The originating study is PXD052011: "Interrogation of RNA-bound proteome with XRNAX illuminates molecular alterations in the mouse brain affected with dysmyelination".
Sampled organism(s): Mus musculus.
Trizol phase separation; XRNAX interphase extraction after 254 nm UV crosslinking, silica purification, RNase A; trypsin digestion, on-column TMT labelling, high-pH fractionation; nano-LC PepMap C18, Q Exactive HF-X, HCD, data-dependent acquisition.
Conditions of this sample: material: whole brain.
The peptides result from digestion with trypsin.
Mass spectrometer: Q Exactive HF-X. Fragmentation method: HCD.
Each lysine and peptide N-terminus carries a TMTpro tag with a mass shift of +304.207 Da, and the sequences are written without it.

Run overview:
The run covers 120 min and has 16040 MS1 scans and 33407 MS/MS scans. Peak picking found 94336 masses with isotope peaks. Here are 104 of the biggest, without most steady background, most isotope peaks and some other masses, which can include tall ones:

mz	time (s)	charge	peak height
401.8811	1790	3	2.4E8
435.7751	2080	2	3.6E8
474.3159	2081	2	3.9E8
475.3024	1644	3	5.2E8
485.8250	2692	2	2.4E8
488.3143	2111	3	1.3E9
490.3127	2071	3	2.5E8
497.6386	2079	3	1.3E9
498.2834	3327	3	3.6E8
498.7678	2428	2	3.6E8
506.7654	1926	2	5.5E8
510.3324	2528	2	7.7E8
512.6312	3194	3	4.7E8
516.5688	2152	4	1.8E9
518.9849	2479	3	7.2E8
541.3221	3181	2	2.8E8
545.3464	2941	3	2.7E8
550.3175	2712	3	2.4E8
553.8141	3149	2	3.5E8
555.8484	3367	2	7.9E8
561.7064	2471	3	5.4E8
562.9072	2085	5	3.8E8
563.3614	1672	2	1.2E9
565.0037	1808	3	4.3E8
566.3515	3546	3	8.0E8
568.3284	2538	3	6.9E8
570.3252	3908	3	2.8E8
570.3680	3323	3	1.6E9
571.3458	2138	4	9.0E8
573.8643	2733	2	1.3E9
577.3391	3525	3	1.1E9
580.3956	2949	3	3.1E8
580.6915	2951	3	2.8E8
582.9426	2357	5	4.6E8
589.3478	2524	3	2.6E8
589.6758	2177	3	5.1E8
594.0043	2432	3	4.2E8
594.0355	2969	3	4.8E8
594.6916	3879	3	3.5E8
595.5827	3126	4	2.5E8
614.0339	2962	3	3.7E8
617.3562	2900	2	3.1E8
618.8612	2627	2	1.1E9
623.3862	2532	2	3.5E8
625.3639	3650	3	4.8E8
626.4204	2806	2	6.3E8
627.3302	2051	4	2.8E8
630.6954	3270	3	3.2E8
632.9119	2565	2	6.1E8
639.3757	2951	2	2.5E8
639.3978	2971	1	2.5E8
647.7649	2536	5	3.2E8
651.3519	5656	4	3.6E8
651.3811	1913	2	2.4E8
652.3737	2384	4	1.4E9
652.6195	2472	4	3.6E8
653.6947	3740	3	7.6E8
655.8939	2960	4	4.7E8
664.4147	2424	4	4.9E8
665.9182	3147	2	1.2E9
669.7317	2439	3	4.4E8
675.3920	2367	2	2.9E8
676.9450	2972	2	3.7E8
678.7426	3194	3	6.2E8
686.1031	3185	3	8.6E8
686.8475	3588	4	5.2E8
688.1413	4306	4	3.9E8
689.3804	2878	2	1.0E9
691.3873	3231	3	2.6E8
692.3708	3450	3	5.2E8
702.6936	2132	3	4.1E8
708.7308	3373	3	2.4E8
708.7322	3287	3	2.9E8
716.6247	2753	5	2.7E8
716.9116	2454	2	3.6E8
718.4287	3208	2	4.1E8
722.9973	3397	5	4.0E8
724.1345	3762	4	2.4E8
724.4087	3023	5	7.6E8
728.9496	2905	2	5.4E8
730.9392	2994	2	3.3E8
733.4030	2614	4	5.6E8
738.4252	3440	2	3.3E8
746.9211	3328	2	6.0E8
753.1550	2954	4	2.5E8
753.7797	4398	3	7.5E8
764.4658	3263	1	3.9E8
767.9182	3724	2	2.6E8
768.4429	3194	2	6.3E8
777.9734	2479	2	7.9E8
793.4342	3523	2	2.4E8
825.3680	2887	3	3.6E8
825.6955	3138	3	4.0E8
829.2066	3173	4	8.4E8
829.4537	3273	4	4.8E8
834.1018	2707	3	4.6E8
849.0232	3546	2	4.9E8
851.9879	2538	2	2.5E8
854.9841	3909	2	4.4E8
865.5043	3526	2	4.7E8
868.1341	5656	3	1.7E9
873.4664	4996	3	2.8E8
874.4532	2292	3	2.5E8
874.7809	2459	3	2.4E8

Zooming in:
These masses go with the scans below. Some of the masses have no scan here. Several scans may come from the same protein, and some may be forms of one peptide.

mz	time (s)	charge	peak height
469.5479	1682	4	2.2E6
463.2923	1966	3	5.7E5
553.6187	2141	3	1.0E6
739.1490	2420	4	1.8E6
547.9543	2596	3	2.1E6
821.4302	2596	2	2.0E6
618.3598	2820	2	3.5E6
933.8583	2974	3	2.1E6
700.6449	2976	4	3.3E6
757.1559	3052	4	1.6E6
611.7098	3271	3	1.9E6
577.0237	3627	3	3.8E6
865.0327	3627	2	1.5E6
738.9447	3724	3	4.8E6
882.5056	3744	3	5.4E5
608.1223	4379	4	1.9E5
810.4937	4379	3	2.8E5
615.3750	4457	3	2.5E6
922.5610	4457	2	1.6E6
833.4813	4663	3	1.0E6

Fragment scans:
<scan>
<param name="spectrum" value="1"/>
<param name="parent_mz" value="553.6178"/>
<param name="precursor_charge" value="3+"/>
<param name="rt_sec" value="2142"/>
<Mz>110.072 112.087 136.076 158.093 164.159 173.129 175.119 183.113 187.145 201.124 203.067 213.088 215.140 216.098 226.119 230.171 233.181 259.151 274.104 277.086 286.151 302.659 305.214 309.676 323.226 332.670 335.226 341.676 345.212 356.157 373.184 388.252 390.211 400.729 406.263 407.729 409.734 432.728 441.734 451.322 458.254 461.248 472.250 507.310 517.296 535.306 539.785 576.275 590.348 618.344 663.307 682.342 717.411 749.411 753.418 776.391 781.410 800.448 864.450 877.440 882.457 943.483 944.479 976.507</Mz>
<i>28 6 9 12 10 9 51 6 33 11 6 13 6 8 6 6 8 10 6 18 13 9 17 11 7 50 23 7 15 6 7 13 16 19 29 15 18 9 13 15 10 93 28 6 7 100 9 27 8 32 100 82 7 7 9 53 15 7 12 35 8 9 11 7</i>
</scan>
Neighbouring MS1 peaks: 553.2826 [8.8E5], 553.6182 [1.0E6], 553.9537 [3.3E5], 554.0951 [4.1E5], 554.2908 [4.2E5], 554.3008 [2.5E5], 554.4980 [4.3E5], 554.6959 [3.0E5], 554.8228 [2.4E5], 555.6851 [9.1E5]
Peak identities: 112.087 immonium R-NH3, 158.093 y1-NH3, 173.129 internal-VT-CO, 175.119 y1, 183.113 internal-VT-H2O, 187.145 internal-TI-CO, 201.124 internal-VT, 203.067 internal-SD, 215.140 internal-TI, 216.098 internal-SQ, 274.104 internal-SDA, 277.086 internal-EM[+15.9949], 286.151 y2-NH3, 305.214 tag ion, 373.184 y3-NH3, 390.211 y3, 406.263 b1, 461.248 y4, 507.310 a2, 517.296 b2-H2O, 535.306 b2, 576.275 y5, 618.344 b3-CH4SO, 663.307 y6, 682.342 b3, 717.411 b4-CH4SO, 753.418 a4, 776.391 y7, 781.410 b4, 864.450 b5-H2O, 877.440 y8, 882.457 b5, 976.507 y9
Best match: TEM[+15.9949]VTISDASQR as its M+1 isotope
Confidence: secure
Source protein: Band 4.1-like protein 2 (Epb41l2, O70318)

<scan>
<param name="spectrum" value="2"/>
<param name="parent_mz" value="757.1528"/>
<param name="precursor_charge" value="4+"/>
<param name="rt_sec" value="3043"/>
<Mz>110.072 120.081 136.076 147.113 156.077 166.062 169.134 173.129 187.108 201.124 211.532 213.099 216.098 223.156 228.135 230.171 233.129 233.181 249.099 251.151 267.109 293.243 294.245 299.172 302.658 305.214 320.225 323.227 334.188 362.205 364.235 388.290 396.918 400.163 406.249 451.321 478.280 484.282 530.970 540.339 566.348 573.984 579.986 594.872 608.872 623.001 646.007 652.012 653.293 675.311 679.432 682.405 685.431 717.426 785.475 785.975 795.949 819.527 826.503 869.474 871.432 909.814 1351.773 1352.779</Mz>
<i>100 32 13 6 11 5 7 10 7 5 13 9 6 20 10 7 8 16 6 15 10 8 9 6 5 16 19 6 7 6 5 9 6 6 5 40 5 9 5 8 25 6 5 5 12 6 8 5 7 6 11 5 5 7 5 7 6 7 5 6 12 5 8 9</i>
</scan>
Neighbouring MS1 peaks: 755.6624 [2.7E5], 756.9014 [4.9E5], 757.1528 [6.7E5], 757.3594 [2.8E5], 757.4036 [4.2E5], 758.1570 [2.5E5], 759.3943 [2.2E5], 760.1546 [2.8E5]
Peak identities: 110.072 immonium H, 120.081 immonium F, 305.214 tag ion, 406.249 b6^3, 451.321 y1, 484.282 b8^3, 540.339 b5^2, 566.348 y2, 579.986 b11^3, 608.872 b6^2, 623.001 b12^3, 652.012 b13^3, 679.432 y3, 682.405 b7^2, 795.949 b10-H2O^2, 826.503 y4, 869.474 b11^2
Best match: KAPSSHFSASEESMDFLDK
Confidence: secure
Source protein: Protein kinase C binding protein 1 (Zmynd8, Q80Y82)

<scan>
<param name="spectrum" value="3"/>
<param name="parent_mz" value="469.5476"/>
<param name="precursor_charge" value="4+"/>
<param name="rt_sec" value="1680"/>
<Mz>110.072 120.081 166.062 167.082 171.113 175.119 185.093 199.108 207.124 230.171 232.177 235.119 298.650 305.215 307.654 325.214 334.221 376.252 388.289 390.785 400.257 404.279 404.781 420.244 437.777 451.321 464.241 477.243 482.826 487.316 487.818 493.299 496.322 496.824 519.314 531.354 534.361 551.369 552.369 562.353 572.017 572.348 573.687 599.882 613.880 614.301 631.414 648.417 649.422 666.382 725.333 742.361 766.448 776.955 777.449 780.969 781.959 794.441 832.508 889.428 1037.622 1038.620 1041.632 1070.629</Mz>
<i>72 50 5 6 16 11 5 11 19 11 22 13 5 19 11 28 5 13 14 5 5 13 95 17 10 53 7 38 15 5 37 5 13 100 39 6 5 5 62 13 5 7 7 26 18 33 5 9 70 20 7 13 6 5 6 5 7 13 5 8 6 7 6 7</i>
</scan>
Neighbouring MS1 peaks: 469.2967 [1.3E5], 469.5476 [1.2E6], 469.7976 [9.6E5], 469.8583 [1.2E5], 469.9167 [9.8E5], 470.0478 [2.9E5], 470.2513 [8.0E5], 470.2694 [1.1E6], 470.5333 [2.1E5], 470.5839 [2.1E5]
Peak identities: 110.072 immonium H, 167.082 internal-PS-H2O, 171.113 internal-PT-CO, 185.093 internal-PS, 199.108 internal-PT, 207.124 internal-PH-CO, 235.119 internal-PH, 305.215 tag ion, 325.214 y3^2, 376.252 b1, 404.781 b2^2, 451.321 y1, 487.818 b4-H2O^2, 496.824 b4^2, 534.361 y2-H2O, 552.369 y2, 613.880 b6^2, 631.414 y3-H2O, 649.422 y3
Best match: AKPSPHPTK
Confidence: secure
Source protein: Protein kinase C binding protein 1 (Zmynd8, Q80Y82)
Further peaks fit a co-eluting peptide: DVFQHSQSR (3+), giving 175.119 y1, 477.243 y4, 519.314 b2, 614.301 y5, 666.382 b3, 742.361 y6, 794.441 b4, 889.428 y7

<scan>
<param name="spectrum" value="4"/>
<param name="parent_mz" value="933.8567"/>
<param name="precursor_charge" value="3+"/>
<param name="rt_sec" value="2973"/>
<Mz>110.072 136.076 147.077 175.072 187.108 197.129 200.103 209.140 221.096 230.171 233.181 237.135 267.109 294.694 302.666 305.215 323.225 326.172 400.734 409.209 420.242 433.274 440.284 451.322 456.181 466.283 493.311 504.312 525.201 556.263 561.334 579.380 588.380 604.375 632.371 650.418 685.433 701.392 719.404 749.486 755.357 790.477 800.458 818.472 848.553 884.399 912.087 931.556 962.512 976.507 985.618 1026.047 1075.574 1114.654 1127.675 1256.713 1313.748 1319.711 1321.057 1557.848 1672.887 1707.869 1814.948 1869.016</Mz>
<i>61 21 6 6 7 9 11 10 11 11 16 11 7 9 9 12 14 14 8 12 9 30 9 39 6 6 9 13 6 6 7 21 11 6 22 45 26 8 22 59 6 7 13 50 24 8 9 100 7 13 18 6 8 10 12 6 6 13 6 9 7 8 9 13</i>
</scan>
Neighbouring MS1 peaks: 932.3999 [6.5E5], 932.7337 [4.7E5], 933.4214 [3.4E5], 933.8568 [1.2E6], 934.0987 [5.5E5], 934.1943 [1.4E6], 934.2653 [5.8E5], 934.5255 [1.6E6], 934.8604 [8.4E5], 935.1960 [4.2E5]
Peak identities: 110.072 immonium H, 187.108 internal-SV, 197.129 internal-PV, 200.103 internal-AQ, 209.140 internal-HV-CO, 237.135 internal-HV, 267.109 internal-EH, 305.215 tag ion, 326.172 internal-PVE, 433.274 b1, 451.322 y1, 493.311 y6^2, 504.312 b2, 556.263 internal-PVETE, 561.334 b3, 579.380 y2, 604.375 a4, 632.371 b4, 650.418 y3, 701.392 b5-H2O, 719.404 b5, 749.486 y4, 790.477 a6, 800.458 b6-H2O, 818.472 b6, 848.553 y5, 931.556 b7, 976.507 b16^2, 985.618 y6, 1026.047 b17^2, 1075.574 b18^2, 1114.654 y7, 1127.675 b9, 1256.713 b10, 1313.748 y9, 1557.848 b13, 1672.887 y12, 1814.948 b15, 1869.016 y14
Best match: QAGASVLPVETEAQEHVVAQK
Confidence: secure
Source protein: Band 4.1-like protein 2 (Epb41l2, O70318)

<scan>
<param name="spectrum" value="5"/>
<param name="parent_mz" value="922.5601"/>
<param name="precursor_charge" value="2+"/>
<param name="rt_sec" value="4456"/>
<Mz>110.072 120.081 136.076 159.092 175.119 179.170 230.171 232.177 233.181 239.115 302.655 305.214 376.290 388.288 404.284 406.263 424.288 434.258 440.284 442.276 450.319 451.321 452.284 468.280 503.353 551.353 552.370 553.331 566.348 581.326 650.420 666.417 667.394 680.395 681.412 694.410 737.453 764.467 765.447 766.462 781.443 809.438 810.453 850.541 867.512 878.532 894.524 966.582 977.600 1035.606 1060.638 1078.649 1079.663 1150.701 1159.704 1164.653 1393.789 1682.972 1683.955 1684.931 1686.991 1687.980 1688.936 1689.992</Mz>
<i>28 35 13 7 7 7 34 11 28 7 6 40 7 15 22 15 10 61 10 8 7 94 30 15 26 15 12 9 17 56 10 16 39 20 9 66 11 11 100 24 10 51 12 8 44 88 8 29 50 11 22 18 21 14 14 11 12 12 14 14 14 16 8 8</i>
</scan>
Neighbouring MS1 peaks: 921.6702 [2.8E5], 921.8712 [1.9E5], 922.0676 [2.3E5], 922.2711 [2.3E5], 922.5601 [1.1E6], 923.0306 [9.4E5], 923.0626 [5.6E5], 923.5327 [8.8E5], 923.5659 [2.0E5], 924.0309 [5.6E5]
Peak identities: 120.081 immonium F, 305.214 tag ion, 406.263 a1, 434.258 b1, 451.321 y1, 553.331 a2, 566.348 y2, 581.326 b2, 666.417 a3, 667.394 y3, 694.410 b3, 737.453 a4, 765.447 b4, 766.462 y4, 850.541 a5, 867.512 y5, 878.532 b5, 966.582 y6, 977.600 b6, 1060.638 b7-H2O, 1078.649 b7, 1079.663 y7, 1150.701 y8, 1159.704 b8-H2O, 1393.789 b10
Best match: EFLALVTVTDK
Confidence: secure
Source protein: PNMA family member 8B (Pnma8b, G3X9N3)

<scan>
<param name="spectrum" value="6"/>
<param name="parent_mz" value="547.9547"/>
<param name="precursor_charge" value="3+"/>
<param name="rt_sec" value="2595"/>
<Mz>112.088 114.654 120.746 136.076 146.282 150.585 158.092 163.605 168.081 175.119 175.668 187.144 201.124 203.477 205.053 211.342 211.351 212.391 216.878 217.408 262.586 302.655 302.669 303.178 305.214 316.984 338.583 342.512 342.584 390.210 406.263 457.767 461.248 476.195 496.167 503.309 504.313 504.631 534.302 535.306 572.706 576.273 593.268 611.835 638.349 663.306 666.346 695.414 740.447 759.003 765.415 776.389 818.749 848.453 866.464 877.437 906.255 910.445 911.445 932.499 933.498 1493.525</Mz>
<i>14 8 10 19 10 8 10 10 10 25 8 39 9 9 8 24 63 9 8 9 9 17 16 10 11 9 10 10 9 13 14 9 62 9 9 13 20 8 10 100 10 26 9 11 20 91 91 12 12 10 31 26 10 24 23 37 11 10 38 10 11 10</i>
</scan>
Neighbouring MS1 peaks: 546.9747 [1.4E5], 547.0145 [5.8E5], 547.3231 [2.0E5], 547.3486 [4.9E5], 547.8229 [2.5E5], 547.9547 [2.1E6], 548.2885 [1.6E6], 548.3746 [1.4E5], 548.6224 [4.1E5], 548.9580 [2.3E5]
Peak identities: 112.088 immonium R-NH3, 158.092 y1-NH3, 175.119 y1, 201.124 internal-VT, 303.178 y2, 305.214 tag ion, 390.210 y3, 406.263 b1, 461.248 y4, 535.306 b2, 576.273 y5, 638.349 a3, 663.306 y6, 666.346 b3, 765.415 b4, 776.389 y7, 848.453 b5-H2O, 866.464 b5, 877.437 y8
Best match: TEMVTISDASQR
Confidence: secure
Source protein: Band 4.1-like protein 2 (Epb41l2, O70318)

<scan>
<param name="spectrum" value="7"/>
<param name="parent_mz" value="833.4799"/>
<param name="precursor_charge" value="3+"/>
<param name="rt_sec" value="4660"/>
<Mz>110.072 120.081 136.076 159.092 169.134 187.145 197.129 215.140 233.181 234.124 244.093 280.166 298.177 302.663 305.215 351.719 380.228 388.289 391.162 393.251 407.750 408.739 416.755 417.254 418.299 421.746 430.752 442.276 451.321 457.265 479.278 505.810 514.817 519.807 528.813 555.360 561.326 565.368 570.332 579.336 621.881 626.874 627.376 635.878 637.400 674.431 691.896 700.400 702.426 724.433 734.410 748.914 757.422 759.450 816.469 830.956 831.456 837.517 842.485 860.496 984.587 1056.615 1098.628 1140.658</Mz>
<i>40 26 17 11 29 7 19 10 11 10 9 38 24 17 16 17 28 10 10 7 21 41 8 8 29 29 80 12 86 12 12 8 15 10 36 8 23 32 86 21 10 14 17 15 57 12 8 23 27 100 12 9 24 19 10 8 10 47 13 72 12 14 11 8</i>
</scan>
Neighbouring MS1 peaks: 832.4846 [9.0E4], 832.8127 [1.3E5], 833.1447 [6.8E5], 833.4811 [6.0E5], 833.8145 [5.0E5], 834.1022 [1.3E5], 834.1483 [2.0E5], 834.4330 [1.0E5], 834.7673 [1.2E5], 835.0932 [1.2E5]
Peak identities: 110.072 immonium H, 120.081 immonium F, 159.092 immonium W, 169.134 internal-PV-CO, 187.145 internal-TI-CO, 197.129 internal-PV, 215.140 internal-TI, 244.093 internal-EN, 280.166 internal-TPV-H2O, 298.177 internal-TPV, 305.215 tag ion, 351.719 b3^2, 380.228 b4^2, 391.162 internal-ENF, 418.299 b1, 421.746 b5-H2O^2, 430.752 b5^2, 451.321 y1, 479.278 b6^2, 519.807 b7-H2O^2, 528.813 b7^2, 565.368 b2, 570.332 b8-H2O^2, 579.336 b8^2, 626.874 b9-H2O^2, 627.376 b9-H2O^2 M+1, 635.878 b9^2, 637.400 y2, 674.431 a3, 700.400 b10^2, 702.426 b3, 724.433 y3, 748.914 b11-NH3^2, 757.422 b11^2, 759.450 b4, 830.956 b12^2, 831.456 b12^2 M+1, 837.517 y4, 842.485 b5-H2O, 860.496 b5, 984.587 y5, 1056.615 b7, 1098.628 y6
Best match: LFHGTPVTIENFLSWK as its M+1 isotope
Confidence: secure
Source protein: RWD domain-containing protein 1 (Rwdd1, Q9CQK7)

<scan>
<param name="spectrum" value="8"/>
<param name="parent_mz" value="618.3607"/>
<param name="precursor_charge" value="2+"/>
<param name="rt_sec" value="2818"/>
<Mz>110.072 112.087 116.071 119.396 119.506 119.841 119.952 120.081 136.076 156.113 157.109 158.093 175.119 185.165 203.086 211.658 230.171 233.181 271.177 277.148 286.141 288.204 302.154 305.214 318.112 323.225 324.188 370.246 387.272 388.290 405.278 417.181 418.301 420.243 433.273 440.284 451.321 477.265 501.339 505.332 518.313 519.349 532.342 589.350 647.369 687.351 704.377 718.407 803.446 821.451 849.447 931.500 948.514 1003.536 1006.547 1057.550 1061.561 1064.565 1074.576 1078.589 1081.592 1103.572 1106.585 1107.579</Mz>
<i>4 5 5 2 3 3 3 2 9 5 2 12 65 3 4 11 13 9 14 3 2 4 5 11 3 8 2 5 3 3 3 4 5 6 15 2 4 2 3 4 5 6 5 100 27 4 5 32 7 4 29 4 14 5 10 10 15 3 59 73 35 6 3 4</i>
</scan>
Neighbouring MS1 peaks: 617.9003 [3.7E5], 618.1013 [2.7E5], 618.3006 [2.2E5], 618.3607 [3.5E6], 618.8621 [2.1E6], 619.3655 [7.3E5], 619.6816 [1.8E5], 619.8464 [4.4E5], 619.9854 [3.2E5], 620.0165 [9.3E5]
Peak identities: 112.087 immonium R-NH3, 157.109 y1-H2O, 158.093 y1-NH3, 175.119 y1, 203.086 internal-AM, 271.177 y2-NH3, 286.141 internal-VDA, 288.204 y2, 302.154 internal-AMV, 305.214 tag ion, 318.112 internal-DAM, 370.246 y3-NH3, 387.272 y3, 405.278 a1, 417.181 internal-VDAM, 433.273 b1, 518.313 y4, 532.342 b2, 589.350 y5, 647.369 b3, 687.351 y6-NH3, 704.377 y6, 718.407 b4, 803.446 y7, 821.451 a5, 849.447 b5, 948.514 b6
Best match: QVDAMVLR
Confidence: secure
Source protein: PNMA family member 8B (Pnma8b, G3X9N3)

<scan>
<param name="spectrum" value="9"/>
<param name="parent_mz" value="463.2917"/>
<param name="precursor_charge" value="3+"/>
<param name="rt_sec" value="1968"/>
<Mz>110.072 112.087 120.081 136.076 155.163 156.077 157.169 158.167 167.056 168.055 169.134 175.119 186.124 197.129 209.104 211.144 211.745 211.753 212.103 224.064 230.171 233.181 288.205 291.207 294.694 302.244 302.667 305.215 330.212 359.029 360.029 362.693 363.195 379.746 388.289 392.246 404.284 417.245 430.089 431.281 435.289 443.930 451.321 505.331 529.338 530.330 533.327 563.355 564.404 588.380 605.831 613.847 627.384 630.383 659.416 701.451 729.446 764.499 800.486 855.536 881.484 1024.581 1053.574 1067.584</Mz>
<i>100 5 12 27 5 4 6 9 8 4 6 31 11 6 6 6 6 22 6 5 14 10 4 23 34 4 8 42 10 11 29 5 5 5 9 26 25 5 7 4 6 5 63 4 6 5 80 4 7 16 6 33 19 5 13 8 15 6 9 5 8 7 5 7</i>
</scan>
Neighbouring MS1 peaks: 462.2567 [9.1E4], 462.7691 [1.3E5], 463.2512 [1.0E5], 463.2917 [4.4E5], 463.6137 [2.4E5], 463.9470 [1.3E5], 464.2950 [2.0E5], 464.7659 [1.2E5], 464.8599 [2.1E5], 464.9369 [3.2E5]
Peak identities: 110.072 immonium H, 169.134 internal-PV-CO, 197.129 internal-PV, 209.104 internal-AH, 294.694 y2^2, 305.215 tag ion, 330.212 y3^2, 379.746 y4^2, 404.284 b1, 451.321 y1, 505.331 a2, 533.327 b2, 588.380 y2, 630.383 b3, 659.416 y3, 701.451 a4, 729.446 b4, 800.486 b5, 855.536 y5
Best match: VEPVAHK
Confidence: secure
Source protein: Band 4.1-like protein 2 (Epb41l2, O70318)

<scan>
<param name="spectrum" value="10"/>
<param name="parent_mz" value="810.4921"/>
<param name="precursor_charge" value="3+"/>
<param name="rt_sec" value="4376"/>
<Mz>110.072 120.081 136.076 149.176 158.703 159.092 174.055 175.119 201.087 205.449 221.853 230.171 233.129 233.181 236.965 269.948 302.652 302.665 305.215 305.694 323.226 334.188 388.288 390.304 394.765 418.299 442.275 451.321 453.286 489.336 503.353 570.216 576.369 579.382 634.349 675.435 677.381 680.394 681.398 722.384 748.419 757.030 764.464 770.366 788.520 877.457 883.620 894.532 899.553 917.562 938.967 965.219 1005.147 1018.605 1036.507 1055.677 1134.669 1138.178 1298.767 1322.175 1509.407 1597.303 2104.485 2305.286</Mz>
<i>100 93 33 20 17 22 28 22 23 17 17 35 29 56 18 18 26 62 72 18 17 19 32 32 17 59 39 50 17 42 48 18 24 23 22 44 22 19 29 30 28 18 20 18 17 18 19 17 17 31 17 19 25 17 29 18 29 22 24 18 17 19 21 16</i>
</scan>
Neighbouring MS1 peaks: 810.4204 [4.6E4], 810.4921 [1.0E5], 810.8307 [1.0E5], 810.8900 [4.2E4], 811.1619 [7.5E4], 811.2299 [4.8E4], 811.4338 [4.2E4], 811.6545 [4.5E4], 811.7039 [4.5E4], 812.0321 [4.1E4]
Peak identities: 159.092 immonium W, 305.215 tag ion, 390.304 a1, 418.299 b1, 451.321 y1, 489.336 b2, 576.369 b3, 675.435 b4, 788.520 b5, 883.620 y2, 899.553 b6-H2O, 917.562 b6, 1018.605 b7, 1055.677 y4, 1298.767 y6
Best match: IASVIETLGWGDKK
Confidence: secure
Source protein: PNMA family member 8B (Pnma8b, G3X9N3)

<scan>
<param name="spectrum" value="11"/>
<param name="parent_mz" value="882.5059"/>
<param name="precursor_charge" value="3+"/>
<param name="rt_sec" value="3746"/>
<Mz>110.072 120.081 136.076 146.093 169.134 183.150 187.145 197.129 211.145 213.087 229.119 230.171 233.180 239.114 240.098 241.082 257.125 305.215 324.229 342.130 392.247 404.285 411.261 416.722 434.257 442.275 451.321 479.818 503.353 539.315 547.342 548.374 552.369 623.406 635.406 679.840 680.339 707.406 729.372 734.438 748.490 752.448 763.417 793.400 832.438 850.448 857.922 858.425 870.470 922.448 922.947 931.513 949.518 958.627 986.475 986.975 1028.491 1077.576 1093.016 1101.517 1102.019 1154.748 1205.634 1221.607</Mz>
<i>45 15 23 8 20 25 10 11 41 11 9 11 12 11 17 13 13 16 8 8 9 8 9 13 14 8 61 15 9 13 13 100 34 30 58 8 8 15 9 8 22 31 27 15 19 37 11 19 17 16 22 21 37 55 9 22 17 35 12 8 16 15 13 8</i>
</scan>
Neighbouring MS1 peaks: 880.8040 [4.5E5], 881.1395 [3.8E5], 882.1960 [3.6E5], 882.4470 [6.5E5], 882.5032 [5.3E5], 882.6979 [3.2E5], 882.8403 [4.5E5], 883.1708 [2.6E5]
Peak identities: 169.134 internal-PV-CO, 183.150 internal-PL-CO, 197.129 internal-PV, 211.145 internal-PL, 257.125 internal-QQ, 305.215 tag ion, 324.229 internal-PLI, 411.261 internal-PLIS, 434.257 b1, 451.321 y1, 479.818 y6^2, 547.342 b2, 548.374 y2, 635.406 y3, 748.490 y4, 763.417 b4, 832.438 b5-H2O, 850.448 b5, 931.513 b6-H2O, 949.518 b6, 958.627 y6, 1077.576 b7, 1154.748 y8, 1205.634 b8
Best match: ELSESVQQQSAPVPLISPK
Confidence: secure
Source protein: Protein kinase C binding protein 1 (Zmynd8, Q80Y82)

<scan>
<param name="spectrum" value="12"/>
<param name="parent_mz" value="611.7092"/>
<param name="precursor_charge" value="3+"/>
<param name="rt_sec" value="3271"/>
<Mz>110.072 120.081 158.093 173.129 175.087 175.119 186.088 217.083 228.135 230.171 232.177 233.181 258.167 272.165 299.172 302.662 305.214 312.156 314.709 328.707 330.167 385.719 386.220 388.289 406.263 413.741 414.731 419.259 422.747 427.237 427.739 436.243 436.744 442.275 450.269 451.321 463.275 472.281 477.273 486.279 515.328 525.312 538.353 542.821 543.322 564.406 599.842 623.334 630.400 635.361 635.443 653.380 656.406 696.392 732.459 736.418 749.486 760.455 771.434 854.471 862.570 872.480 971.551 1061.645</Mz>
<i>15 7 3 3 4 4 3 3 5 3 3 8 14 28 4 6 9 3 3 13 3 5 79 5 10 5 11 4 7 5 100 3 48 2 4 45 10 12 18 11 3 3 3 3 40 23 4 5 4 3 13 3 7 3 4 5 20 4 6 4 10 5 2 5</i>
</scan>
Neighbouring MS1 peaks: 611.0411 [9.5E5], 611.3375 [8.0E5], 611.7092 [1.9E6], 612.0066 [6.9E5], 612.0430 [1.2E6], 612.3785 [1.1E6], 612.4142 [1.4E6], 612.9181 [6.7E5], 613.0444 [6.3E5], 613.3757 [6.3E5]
Peak identities: 110.072 immonium H, 158.093 internal-NA-CO, 186.088 internal-NA, 217.083 internal-DT, 228.135 internal-IN, 272.165 b2^2, 299.172 internal-INA, 305.214 tag ion, 312.156 internal-IDT-H2O, 328.707 b3^2, 330.167 internal-IDT, 386.220 b4^2, 406.263 b1, 427.739 b5-H2O^2, 436.744 b5^2, 451.321 y1, 477.273 b6-H2O^2, 486.279 b6^2, 515.328 a2, 525.312 b2-H2O, 542.821 b7^2, 543.322 b2, 564.406 y2, 599.842 b8^2, 635.361 b9^2, 635.443 y3, 656.406 b3, 732.459 y4-NH3, 749.486 y4, 771.434 b4, 854.471 b5-H2O, 862.570 y5, 872.480 b5, 971.551 b6
Best match: THIDTVINALK
Confidence: secure
Source protein: AP-2 complex subunit alpha-1 (Ap2a1, P17426)

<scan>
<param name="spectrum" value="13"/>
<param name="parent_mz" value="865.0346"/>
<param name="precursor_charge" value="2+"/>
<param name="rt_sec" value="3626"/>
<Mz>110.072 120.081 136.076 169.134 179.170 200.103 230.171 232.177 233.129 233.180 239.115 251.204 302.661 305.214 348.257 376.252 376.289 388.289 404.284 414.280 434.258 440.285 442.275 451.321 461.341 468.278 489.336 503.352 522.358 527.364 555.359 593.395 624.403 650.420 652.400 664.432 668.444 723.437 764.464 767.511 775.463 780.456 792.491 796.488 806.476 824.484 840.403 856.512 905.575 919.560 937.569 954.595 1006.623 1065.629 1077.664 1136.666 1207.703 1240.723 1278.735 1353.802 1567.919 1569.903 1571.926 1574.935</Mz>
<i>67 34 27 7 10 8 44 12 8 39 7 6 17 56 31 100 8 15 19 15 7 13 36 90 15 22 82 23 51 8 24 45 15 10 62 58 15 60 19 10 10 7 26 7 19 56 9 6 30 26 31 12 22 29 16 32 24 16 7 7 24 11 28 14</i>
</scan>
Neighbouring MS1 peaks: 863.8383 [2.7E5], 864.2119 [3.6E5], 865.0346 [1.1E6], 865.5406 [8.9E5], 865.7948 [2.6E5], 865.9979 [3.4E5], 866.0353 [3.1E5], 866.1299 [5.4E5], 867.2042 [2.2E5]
Peak identities: 136.076 immonium Y, 200.103 internal-QA, 305.214 tag ion, 348.257 a1, 376.252 b1, 451.321 y1, 461.341 a2, 489.336 b2, 522.358 y2, 593.395 y3, 624.403 a3, 652.400 b3, 664.432 y4, 723.437 b4, 775.463 y5-NH3, 792.491 y5, 796.488 a5, 806.476 b5-H2O, 824.484 b5, 856.512 precursor-NH3^2, 905.575 y6, 919.560 b6-H2O, 937.569 b6, 1006.623 y7, 1065.629 b7, 1077.664 y8, 1136.666 b8, 1207.703 b9, 1240.723 y9, 1278.735 b10, 1353.802 y10
Best match: ALYATLQAAAK
Confidence: secure
Source protein: PNMA family member 8B (Pnma8b, G3X9N3)

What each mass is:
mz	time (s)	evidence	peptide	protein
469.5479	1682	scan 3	AKPSPHPTK	Zmynd8
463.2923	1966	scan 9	VEPVAHK	Epb41l2
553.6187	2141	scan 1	TEM[+15.9949]VTISDASQR as its M+1 isotope	Epb41l2
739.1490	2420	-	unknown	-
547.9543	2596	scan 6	TEMVTISDASQR	Epb41l2
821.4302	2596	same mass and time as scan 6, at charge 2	TEMVTISDASQR	Epb41l2
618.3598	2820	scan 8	QVDAMVLR	Pnma8b
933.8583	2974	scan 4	QAGASVLPVETEAQEHVVAQK	Epb41l2
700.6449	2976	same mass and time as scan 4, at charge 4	QAGASVLPVETEAQEHVVAQK	Epb41l2
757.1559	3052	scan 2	KAPSSHFSASEESMDFLDK	Zmynd8
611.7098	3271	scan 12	THIDTVINALK	Ap2a1
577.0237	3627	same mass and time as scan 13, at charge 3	ALYATLQAAAK	Pnma8b
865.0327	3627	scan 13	ALYATLQAAAK	Pnma8b
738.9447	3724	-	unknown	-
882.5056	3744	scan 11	ELSESVQQQSAPVPLISPK	Zmynd8
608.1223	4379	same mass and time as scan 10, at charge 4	IASVIETLGWGDKK	Pnma8b
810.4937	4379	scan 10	IASVIETLGWGDKK	Pnma8b
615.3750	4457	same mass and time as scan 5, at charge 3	EFLALVTVTDK	Pnma8b
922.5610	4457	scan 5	EFLALVTVTDK	Pnma8b
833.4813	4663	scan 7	LFHGTPVTIENFLSWK as its M+1 isotope	Rwdd1

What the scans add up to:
- Scans 1, 4, 6 and 9: 3 peptides of Band 4.1-like protein 2 (Epb41l2, O70318). These scans cover residues 709-715, 785-805 and 858-869 of its 988 residues.
- Scans 2, 3 and 11: 3 peptides of Protein kinase C binding protein 1 (Zmynd8, Q80Y82). These scans cover residues 477-495, 557-575 and 705-713 of its 1255 residues.
- Scans 5, 8, 10 and 13: 4 peptides of PNMA family member 8B (Pnma8b, G3X9N3). These scans cover residues 217-227, 247-257, 372-385 and 415-422 of its 661 residues.